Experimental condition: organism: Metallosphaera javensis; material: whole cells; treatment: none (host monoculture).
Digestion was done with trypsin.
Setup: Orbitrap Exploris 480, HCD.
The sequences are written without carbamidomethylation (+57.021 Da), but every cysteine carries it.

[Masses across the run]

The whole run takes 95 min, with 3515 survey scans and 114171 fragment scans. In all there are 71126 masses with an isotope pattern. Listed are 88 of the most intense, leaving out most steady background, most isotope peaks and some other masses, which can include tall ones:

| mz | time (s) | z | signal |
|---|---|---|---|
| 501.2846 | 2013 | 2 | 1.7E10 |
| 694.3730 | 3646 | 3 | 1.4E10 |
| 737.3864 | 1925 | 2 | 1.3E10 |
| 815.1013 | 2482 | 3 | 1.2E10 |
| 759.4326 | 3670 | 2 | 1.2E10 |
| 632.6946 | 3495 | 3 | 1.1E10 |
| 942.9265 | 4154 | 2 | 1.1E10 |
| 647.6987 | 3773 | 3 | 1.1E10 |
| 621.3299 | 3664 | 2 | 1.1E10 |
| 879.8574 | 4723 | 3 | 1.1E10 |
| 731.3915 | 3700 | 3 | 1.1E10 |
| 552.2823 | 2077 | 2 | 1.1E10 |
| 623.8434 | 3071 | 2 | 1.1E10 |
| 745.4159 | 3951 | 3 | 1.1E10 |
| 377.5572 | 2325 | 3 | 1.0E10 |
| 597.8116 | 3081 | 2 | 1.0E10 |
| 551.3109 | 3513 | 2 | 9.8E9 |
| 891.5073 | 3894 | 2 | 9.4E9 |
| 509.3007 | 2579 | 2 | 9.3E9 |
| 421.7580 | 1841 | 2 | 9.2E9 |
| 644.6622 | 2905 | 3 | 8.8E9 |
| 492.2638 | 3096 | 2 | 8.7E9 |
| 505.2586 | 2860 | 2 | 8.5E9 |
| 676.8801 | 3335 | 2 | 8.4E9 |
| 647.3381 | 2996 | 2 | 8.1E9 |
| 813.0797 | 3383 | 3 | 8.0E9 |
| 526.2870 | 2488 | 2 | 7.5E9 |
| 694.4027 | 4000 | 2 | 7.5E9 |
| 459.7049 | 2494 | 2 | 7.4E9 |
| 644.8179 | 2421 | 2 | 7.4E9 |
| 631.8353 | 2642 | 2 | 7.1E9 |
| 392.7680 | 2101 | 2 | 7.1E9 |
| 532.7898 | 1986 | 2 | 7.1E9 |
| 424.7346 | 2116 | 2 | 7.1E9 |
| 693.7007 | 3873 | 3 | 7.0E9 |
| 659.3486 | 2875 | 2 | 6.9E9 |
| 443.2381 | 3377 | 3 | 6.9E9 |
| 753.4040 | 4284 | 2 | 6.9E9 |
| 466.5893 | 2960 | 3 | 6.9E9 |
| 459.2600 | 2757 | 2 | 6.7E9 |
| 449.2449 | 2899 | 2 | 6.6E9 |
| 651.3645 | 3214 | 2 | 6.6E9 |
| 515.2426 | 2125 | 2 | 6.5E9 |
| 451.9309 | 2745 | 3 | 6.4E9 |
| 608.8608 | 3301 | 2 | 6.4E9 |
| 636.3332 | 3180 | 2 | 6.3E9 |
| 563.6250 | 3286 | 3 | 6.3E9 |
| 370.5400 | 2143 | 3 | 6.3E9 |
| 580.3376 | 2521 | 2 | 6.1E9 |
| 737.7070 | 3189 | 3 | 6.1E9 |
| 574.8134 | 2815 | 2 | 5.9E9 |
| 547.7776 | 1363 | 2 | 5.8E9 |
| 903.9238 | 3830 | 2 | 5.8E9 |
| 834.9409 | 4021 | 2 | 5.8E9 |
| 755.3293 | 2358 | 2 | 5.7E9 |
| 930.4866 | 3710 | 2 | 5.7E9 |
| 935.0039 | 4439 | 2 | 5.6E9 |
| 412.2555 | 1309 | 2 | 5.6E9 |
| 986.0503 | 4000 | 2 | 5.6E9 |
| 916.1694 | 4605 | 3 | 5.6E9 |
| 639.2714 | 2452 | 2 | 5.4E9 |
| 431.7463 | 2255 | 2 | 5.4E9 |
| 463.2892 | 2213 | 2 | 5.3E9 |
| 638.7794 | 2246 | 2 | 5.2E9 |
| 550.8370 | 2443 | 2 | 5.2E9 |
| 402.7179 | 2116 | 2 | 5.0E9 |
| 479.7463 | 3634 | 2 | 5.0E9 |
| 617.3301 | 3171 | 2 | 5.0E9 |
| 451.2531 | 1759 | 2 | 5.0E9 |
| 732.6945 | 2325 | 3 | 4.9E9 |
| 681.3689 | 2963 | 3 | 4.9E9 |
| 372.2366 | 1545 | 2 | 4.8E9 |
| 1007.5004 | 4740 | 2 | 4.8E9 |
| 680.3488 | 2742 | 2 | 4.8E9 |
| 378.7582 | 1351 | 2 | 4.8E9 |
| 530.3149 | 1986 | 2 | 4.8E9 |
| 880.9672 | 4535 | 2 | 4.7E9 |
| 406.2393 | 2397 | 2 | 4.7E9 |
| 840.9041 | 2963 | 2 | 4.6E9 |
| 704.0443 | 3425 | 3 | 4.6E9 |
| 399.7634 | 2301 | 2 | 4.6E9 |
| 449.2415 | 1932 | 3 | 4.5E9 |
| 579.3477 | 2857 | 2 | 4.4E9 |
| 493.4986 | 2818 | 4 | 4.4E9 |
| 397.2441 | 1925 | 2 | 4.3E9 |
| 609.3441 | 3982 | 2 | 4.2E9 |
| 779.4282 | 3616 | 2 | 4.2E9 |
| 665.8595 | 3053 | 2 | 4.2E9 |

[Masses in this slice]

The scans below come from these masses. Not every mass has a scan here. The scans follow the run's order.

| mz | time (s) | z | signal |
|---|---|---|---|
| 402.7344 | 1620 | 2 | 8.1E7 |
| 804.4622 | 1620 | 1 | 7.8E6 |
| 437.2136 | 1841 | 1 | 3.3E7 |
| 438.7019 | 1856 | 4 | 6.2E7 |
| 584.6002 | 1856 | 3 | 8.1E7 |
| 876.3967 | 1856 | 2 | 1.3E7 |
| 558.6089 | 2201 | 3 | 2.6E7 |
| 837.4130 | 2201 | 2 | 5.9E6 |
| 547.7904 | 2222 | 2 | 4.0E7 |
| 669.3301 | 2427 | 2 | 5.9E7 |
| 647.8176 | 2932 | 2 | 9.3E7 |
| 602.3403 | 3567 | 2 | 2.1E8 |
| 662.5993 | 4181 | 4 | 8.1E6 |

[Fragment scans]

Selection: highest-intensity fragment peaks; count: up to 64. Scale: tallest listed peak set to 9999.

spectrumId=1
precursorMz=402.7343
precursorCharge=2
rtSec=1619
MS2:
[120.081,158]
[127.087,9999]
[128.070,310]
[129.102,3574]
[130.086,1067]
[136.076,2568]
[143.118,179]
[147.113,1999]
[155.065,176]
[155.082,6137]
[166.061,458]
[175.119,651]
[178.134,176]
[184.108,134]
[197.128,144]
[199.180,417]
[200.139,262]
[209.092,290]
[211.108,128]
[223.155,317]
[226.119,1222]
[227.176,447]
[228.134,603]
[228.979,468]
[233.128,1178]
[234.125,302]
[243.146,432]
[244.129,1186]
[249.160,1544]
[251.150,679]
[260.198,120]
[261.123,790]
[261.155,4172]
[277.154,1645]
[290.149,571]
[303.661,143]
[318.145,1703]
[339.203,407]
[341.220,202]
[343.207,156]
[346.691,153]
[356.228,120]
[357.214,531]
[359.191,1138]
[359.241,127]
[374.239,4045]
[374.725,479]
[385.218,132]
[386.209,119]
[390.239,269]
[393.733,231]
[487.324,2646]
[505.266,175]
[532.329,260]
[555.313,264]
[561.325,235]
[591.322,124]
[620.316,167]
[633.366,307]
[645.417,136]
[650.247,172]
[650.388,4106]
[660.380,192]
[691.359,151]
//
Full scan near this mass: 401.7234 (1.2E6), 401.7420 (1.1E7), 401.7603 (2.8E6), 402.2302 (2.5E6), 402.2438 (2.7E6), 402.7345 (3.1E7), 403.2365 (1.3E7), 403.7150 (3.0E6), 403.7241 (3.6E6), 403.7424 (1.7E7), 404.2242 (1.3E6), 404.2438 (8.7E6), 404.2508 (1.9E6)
Peptide candidates: {"GPYILNK": "99%"}
Annotated peaks:
- 127.087: a2
- 129.102: y1-H2O
- 130.086: y1-NH3
- 136.076: immonium Y
- 147.113: y1
- 155.082: b2
- 199.180: int IL-CO
- 200.139: int LN-CO
- 227.176: int IL
- 228.134: int LN
- 233.128: int PY-CO
- 243.146: y2-H2O
- 244.129: y2-NH3
- 249.160: int YI-CO
- 261.123: int PY
- 261.155: y2
- 277.154: int YI
- 290.149: a3
- 318.145: b3
- 341.220: int ILN
- 356.228: y3-H2O
- 357.214: y3-NH3
- 374.239: y3
- 390.239: int YIL
- 393.733: precursor-H2O 2+
- 487.324: y4
- 633.366: y5-NH3
- 650.388: y5

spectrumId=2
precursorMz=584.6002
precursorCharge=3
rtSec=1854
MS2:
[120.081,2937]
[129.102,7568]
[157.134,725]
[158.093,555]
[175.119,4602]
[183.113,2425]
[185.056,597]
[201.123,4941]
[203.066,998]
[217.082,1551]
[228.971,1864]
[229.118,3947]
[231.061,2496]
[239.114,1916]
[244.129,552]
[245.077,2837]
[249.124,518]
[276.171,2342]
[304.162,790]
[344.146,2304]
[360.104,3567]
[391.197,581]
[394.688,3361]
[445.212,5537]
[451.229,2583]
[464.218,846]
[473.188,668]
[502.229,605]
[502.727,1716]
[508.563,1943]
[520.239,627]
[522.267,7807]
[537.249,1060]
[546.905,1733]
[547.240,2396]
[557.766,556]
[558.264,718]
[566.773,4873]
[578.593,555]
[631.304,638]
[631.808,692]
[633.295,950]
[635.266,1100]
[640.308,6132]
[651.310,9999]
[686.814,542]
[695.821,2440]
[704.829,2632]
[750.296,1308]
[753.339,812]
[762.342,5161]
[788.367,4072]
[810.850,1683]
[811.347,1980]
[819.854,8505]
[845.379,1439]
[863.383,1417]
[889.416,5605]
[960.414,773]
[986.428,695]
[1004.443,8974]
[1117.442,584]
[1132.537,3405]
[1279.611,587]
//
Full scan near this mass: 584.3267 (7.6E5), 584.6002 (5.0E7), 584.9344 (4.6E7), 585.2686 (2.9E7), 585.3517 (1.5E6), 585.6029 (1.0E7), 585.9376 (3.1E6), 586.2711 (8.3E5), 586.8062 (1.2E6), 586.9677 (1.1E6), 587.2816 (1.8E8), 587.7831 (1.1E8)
Peptide candidates: {"LDDEFKDTHEAFER": "99%"}
Annotated peaks:
- 120.081: immonium F
- 158.093: y1-NH3
- 175.119: y1
- 201.123: a2
- 203.066: int DD-CO
- 217.082: int DT
- 229.118: b2
- 231.061: int DD
- 239.114: int TH
- 244.129: int KD
- 245.077: int DE
- 276.171: int FK
- 304.162: y2
- 344.146: b3
- 360.104: int DDE
- 391.197: int FKD
- 394.688: y6 2+
- 445.212: y7 2+
- 451.229: y3
- 473.188: b4
- 502.727: y8 2+
- 508.563: y12 3+
- 520.239: int DEFK
- 522.267: y4
- 546.905: y13 3+
- 547.240: y13 3+ 13C
- 557.766: y9-H2O 2+
- 558.264: y9-NH3 2+
- 566.773: y9 2+
- 578.593: precursor-H2O 3+
- 631.304: y10-H2O 2+
- 631.808: y10-H2O 2+ 13C
- 633.295: y5-H2O
- 640.308: y10 2+
- 651.310: y5
- 695.821: y11-H2O 2+
- 704.829: y11 2+
- 753.339: y12-H2O 2+
- 762.342: y12 2+
- 788.367: y6
- 810.850: y13-H2O 2+
- 811.347: y13-NH3 2+
- 819.854: y13 2+
- 863.383: b7
- 889.416: y7
- 986.428: y8-H2O
- 1004.443: y8
- 1132.537: y9
- 1279.611: y10

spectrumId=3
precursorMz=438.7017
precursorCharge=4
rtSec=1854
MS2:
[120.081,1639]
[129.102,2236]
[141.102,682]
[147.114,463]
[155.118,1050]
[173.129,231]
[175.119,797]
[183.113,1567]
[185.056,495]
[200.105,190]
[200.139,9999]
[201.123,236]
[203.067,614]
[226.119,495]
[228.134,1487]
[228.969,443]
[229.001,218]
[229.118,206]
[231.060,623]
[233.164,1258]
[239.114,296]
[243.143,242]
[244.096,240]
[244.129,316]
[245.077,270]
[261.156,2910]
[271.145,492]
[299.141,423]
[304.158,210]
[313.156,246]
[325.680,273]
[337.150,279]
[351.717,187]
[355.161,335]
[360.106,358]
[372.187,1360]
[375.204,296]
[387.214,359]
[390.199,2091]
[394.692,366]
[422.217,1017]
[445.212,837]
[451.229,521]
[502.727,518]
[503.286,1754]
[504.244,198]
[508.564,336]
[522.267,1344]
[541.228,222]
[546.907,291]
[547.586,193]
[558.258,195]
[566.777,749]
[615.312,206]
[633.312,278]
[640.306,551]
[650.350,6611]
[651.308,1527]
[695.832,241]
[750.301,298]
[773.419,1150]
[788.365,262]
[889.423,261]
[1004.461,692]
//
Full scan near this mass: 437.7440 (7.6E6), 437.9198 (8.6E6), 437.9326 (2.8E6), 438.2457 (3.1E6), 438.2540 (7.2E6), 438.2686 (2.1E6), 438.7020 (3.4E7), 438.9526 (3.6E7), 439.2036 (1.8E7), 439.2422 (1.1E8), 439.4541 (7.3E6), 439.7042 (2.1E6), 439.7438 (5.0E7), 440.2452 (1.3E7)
The same neutral mass as scan 2, in a different charge state and at about the same time. The peaks in common include that scan's y7, y7 2+, y8, y8 2+, y9 2+, y10 2+, y12 3+ and y13 3+.
Peptide candidates: {"LDDEFKDTHEAFER": "99%"}
Annotated peaks:
- 120.081: immonium F
- 175.119: y1
- 201.123: a2
- 226.119: y3 2+
- 229.118: b2
- 304.158: y2
- 360.106: int DDE
- 394.692: y6 2+
- 445.212: y7 2+
- 451.229: y3
- 502.727: y8 2+
- 508.564: y12 3+
- 522.267: y4
- 546.907: y13 3+
- 558.258: y9-NH3 2+
- 566.777: y9 2+
- 633.312: y5-H2O
- 640.306: y10 2+
- 651.308: y5
- 695.832: y11-H2O 2+
- 788.365: y6
- 889.423: y7
- 1004.461: y8

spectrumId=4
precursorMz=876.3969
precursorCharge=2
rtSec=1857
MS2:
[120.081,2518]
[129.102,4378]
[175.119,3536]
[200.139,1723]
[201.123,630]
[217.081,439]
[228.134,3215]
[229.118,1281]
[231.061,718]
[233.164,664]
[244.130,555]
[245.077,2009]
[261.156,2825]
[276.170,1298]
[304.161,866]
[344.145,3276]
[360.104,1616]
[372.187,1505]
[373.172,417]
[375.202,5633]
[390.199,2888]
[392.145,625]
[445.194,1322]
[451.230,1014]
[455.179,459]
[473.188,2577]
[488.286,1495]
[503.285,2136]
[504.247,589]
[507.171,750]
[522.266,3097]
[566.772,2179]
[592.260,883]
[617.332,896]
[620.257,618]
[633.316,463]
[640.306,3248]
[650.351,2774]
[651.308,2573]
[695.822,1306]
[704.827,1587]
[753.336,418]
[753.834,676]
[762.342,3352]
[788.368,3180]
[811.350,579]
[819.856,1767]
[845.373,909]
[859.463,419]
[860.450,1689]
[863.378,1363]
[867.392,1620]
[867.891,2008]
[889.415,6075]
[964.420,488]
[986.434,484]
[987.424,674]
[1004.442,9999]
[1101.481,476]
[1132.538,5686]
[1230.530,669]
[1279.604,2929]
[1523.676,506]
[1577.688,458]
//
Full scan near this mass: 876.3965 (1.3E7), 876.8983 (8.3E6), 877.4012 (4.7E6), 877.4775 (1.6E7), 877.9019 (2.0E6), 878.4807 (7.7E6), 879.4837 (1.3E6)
The same neutral mass as scan 2, at another charge and at about the same time. Recurring here: that scan's y8, y9, y9 2+, y10, y10 2+, y11 2+, y12 2+ and y13 2+.
Peptide candidates: {"LDDEFKDTHEAFER": "99%"}
Annotated peaks:
- 120.081: immonium F
- 175.119: y1
- 201.123: a2
- 217.081: int DT
- 229.118: b2
- 231.061: int DD
- 244.130: int KD
- 245.077: int DE
- 276.170: int FK
- 304.161: y2
- 344.145: b3
- 360.104: int DDE
- 392.145: int DEF
- 445.194: a4
- 451.230: y3
- 455.179: b4-H2O
- 473.188: b4
- 507.171: int DDEF
- 522.266: y4
- 566.772: y9 2+
- 592.260: a5
- 620.257: b5
- 640.306: y10 2+
- 651.308: y5
- 695.822: y11-H2O 2+
- 704.827: y11 2+
- 753.336: y12-H2O 2+
- 753.834: y12-NH3 2+
- 762.342: y12 2+
- 788.368: y6
- 819.856: y13 2+
- 845.373: b7-H2O
- 863.378: b7
- 867.392: precursor-H2O 2+
- 867.891: precursor-NH3 2+
- 889.415: y7
- 964.420: b8
- 986.434: y8-H2O
- 987.424: y8-NH3
- 1004.442: y8
- 1101.481: b9
- 1132.538: y9
- 1230.530: b10
- 1279.604: y10
- 1523.676: y12

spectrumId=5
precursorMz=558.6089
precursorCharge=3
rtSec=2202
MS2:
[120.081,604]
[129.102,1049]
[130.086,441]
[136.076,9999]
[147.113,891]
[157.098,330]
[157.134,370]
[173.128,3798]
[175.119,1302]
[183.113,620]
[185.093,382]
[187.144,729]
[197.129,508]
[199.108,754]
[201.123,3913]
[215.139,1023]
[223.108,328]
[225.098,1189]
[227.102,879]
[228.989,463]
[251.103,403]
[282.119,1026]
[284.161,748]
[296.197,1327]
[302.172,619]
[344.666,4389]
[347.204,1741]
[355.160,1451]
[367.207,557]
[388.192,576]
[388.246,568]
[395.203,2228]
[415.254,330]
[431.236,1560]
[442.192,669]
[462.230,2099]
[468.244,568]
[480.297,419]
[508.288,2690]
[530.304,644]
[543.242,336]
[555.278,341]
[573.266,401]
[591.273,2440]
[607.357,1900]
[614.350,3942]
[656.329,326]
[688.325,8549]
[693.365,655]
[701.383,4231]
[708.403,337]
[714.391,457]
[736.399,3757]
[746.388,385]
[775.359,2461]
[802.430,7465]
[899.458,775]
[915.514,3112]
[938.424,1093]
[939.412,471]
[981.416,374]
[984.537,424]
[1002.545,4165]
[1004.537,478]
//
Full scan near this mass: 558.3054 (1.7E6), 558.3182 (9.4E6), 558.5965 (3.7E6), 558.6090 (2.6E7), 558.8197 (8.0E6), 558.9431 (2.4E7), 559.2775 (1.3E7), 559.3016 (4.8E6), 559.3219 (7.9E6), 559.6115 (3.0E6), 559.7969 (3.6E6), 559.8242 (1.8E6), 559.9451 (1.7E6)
Peptide candidates: {"SHGLIVEYSPEDATR": "99%"}
Annotated peaks:
- 136.076: immonium Y
- 157.098: int SP-CO
- 175.119: y1
- 185.093: int SP
- 199.108: int PE-CO
- 223.108: y4-NH3 2+
- 225.098: b2
- 227.102: int PE
- 251.103: int YS
- 282.119: b3
- 344.666: y6 2+
- 347.204: y3
- 367.207: a4
- 395.203: b4
- 462.230: y4
- 508.288: b5
- 573.266: y5-H2O
- 591.273: y5
- 607.357: b6
- 688.325: y6
- 708.403: a7
- 736.399: b7
- 775.359: y7
- 899.458: b8
- 938.424: y8
Likely also present: ISITSPEQIK, 2+, precursor 558.32. Ions: y1 147.113, b2 201.123, b4 415.254, y5 614.350, y6 701.383, y7 802.430, y8 915.514, y9 1002.545

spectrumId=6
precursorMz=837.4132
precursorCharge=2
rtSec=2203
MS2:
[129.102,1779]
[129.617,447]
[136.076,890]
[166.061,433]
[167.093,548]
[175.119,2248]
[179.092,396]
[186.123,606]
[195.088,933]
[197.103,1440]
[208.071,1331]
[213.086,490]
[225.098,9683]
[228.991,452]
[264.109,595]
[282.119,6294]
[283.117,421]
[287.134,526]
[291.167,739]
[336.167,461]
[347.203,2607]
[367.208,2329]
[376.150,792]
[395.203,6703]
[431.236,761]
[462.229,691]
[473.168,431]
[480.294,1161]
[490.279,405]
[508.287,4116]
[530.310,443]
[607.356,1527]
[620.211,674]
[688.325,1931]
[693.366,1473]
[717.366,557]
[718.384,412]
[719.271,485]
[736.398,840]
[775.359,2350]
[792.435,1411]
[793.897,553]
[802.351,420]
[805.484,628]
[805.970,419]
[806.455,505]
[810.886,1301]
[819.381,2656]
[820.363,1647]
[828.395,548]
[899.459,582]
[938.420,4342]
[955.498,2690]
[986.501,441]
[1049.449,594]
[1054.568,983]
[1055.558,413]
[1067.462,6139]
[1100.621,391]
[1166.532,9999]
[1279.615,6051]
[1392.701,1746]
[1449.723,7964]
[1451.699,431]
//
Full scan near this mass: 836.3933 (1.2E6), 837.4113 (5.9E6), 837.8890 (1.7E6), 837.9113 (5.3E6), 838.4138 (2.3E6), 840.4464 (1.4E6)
Same neutral mass as scan 5, in a different charge state and at about the same time. The peaks in common include that scan's b7, b8, y1, y3, y4, y6, y7 and y8.
Peptide candidates: {"SHGLIVEYSPEDATR": "99%"}
Annotated peaks:
- 136.076: immonium Y
- 167.093: int HG-CO
- 175.119: y1
- 195.088: int HG
- 197.103: a2
- 225.098: b2
- 264.109: b3-H2O
- 282.119: b3
- 347.203: y3
- 367.208: a4
- 395.203: b4
- 462.229: y4
- 480.294: a5
- 490.279: b5-H2O
- 508.287: b5
- 607.356: b6
- 688.325: y6
- 718.384: b7-H2O
- 736.398: b7
- 775.359: y7
- 793.897: y14 2+
- 899.459: b8
- 938.420: y8
- 986.501: b9
- 1049.449: y9-H2O
- 1067.462: y9
- 1166.532: y10
- 1279.615: y11
- 1392.701: y12
- 1449.723: y13

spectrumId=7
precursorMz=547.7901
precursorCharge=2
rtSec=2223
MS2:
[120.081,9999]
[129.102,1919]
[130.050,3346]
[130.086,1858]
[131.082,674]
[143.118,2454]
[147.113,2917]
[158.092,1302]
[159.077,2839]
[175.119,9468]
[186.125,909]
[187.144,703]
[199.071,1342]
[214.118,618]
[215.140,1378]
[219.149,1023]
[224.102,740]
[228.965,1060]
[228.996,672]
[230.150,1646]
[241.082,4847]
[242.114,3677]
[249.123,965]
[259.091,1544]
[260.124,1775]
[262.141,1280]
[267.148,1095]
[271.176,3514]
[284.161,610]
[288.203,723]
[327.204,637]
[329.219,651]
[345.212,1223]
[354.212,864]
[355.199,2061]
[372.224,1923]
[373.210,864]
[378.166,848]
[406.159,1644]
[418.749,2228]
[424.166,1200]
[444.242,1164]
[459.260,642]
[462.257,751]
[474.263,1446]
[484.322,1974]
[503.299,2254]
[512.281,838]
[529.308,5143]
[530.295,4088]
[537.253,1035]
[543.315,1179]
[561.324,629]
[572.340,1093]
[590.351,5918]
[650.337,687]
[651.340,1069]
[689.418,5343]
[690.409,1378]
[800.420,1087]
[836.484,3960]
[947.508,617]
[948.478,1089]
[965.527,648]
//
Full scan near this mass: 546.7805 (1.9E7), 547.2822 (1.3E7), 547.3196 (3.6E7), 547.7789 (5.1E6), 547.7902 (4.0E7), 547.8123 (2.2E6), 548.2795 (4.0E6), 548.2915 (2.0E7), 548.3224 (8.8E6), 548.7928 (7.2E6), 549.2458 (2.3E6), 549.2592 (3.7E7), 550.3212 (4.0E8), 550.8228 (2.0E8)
Peptide candidates: {"EEFKITEAK": "40%"}
Annotated peaks:
- 120.081: immonium F
- 129.102: y1-H2O
- 130.086: y1-NH3
- 147.113: y1
- 241.082: b2-H2O
- 259.091: b2
- 345.212: y6 2+
- 378.166: a3
- 406.159: b3
- 418.749: y7 2+
- 474.263: y8-H2O 2+
- 543.315: y5-H2O
- 561.324: y5
- 689.418: y6
- 836.484: y7
- 947.508: y8-H2O
- 948.478: b8
- 965.527: y8

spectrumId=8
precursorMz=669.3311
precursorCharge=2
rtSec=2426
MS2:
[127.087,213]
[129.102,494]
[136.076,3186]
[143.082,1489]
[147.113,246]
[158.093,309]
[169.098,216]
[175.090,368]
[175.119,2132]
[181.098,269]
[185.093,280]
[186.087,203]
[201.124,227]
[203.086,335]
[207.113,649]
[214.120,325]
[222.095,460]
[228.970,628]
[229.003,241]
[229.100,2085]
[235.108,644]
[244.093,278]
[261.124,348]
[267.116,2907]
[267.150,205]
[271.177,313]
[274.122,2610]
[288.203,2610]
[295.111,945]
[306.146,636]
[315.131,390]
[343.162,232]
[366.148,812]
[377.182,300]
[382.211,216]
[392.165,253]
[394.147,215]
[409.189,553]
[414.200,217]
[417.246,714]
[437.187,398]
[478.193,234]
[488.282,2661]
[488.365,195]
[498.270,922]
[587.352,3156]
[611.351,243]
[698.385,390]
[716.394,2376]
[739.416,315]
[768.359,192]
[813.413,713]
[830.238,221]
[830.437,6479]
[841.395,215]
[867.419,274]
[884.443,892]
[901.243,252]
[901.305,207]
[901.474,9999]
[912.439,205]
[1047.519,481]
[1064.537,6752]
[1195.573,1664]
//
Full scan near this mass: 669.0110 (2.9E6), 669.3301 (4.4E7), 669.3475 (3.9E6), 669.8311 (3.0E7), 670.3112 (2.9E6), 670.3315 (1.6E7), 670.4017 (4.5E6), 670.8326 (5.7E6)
Peptide candidates: {"AAMYANEVAEIR": "99%"}
Annotated peaks:
- 136.076: immonium Y
- 143.082: b2
- 158.093: y1-NH3
- 175.090: int AM-CO
- 175.119: y1
- 186.087: int AN
- 203.086: int AM
- 207.113: int YA-CO
- 235.108: int YA
- 244.093: int NE
- 267.116: int MY-CO
- 271.177: y2-NH3
- 274.122: b3
- 288.203: y2
- 295.111: int MY
- 315.131: int ANE
- 343.162: int NEV
- 366.148: int AMY
- 409.189: a4
- 414.200: int ANEV
- 417.246: y3
- 437.187: b4
- 478.193: int YANE
- 488.282: y4
- 587.352: y5
- 698.385: y6-H2O
- 716.394: y6
- 813.413: y7-NH3
- 830.437: y7
- 884.443: y8-NH3
- 901.474: y8
- 1047.519: y9-NH3
- 1064.537: y9
- 1195.573: y10

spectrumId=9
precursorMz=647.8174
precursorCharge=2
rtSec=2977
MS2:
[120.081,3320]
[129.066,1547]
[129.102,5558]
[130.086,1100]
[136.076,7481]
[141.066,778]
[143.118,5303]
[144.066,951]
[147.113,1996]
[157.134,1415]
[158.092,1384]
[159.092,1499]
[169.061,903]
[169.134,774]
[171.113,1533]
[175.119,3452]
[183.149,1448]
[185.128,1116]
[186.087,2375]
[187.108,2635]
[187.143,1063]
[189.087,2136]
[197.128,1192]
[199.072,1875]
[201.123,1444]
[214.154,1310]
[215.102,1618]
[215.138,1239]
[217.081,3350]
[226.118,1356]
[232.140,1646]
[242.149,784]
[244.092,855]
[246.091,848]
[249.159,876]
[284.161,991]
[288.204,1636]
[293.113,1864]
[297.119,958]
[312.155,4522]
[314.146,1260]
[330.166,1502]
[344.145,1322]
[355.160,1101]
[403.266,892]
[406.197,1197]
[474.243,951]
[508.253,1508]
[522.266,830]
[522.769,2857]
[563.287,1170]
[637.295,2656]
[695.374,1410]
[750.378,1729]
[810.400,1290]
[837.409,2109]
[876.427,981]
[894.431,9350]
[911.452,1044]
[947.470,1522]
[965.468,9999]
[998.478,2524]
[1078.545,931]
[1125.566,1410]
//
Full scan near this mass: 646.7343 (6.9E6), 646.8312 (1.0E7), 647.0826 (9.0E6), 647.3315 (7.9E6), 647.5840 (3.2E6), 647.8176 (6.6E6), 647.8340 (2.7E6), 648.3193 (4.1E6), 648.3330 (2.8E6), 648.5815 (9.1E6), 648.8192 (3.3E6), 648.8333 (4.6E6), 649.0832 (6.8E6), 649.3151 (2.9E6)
Peptide candidates: {"DTIAGSIEFEGR": "99%"}
Annotated peaks:
- 120.081: immonium F
- 129.066: int AG
- 157.134: int IA-CO
- 158.092: y1-NH3
- 175.119: y1
- 185.128: int IA
- 187.143: int TI-CO
- 189.087: a2
- 197.128: int TI-H2O
- 199.072: b2-H2O
- 201.123: int SI
- 215.138: int TI
- 217.081: b2
- 232.140: y2
- 242.149: int IAG
- 312.155: b3-H2O
- 330.166: b3
- 508.253: y4
- 637.295: y5
- 750.378: y6
- 837.409: y7
- 876.427: y8-H2O
- 894.431: y8
- 965.468: y9
- 1078.545: y10

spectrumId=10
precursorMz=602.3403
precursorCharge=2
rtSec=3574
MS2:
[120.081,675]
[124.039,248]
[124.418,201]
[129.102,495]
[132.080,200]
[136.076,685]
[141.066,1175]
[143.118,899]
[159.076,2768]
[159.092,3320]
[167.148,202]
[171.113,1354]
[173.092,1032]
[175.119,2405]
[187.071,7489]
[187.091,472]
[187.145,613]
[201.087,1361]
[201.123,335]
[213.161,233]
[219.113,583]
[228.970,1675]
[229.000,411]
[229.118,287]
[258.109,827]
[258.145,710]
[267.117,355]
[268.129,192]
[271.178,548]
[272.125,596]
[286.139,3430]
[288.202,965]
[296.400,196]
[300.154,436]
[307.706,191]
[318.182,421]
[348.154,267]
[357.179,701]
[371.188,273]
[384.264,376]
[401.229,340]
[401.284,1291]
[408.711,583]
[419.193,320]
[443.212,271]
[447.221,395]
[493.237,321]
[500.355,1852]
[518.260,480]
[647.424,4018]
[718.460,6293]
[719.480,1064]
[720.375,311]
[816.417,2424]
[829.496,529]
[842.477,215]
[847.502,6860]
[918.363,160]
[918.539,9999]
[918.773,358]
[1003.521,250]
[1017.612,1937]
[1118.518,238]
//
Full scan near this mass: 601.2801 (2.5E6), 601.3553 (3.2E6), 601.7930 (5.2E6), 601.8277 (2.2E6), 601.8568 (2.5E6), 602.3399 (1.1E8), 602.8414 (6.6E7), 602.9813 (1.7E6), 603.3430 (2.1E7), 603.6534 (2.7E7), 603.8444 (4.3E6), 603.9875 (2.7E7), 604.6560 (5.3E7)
Peptide candidates: {"GEVAEAFVILR": "99%"}
Annotated peaks:
- 120.081: immonium F
- 143.118: int VA-CO
- 159.076: a2
- 171.113: int VA
- 173.092: int AE-CO
- 175.119: y1
- 187.071: b2
- 201.087: int AE
- 201.123: int EV-CO
- 213.161: int VI
- 219.113: int AF
- 229.118: int EV
- 258.145: a3
- 268.129: b3-H2O
- 271.178: y2-NH3
- 272.125: int AEA
- 286.139: b3
- 288.202: y2
- 300.154: int EVA
- 318.182: int AFV
- 348.154: int EAF
- 357.179: b4
- 384.264: y3-NH3
- 401.284: y3
- 419.193: int AEAF
- 447.221: int EAFV
- 500.355: y4
- 647.424: y5
- 718.460: y6
- 829.496: y7-H2O
- 847.502: y7
- 918.539: y8
- 1017.612: y9

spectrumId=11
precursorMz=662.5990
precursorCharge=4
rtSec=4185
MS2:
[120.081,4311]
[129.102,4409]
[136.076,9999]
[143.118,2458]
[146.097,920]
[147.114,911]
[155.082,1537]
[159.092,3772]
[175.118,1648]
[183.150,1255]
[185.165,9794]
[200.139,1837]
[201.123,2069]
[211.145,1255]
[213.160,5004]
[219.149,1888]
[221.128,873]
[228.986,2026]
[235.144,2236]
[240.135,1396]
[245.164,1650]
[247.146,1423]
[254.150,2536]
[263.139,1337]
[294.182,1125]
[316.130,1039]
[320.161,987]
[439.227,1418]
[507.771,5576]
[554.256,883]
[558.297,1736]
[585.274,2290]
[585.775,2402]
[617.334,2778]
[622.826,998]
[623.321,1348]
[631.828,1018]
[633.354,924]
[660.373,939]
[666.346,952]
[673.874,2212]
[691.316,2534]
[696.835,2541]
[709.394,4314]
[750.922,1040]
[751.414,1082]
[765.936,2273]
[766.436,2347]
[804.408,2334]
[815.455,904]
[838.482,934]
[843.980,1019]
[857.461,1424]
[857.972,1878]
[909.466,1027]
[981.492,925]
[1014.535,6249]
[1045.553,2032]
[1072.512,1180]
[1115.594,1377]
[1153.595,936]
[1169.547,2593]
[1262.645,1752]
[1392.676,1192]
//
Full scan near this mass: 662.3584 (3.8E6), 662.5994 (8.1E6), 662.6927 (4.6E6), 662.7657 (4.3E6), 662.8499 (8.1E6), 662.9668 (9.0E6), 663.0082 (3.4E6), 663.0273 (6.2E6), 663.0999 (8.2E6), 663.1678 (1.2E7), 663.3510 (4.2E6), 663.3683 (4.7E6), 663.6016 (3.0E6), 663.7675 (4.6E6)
Peptide candidates: {"VIVFNLSGHGLLDLPNYESMMK[Methyl]R": "35%"}
Annotated peaks:
- 120.081: immonium F
- 136.076: immonium Y
- 175.118: y1
- 185.165: a2
- 213.160: b2
- 585.274: y9 2+
- 585.775: y9 2+ 13C
- 666.346: y5
- 909.466: y15 2+
- 981.492: y17 2+
- 1072.512: y8
- 1169.547: y9

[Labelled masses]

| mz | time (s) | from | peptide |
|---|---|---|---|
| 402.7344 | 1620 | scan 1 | GPYILNK |
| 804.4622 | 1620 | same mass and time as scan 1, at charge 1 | GPYILNK |
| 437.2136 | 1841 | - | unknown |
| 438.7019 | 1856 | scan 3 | LDDEFKDTHEAFER |
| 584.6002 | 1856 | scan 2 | LDDEFKDTHEAFER |
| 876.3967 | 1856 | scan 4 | LDDEFKDTHEAFER |
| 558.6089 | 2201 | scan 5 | SHGLIVEYSPEDATR |
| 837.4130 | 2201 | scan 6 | SHGLIVEYSPEDATR |
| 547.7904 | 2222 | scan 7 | EEFKITEAK (only a guess) |
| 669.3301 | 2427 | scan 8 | AAMYANEVAEIR |
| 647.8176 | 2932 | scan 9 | DTIAGSIEFEGR |
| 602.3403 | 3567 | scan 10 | GEVAEAFVILR |
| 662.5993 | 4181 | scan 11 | VIVFNLSGHGLLDLPNYESMMK[Methyl]R (only a guess) |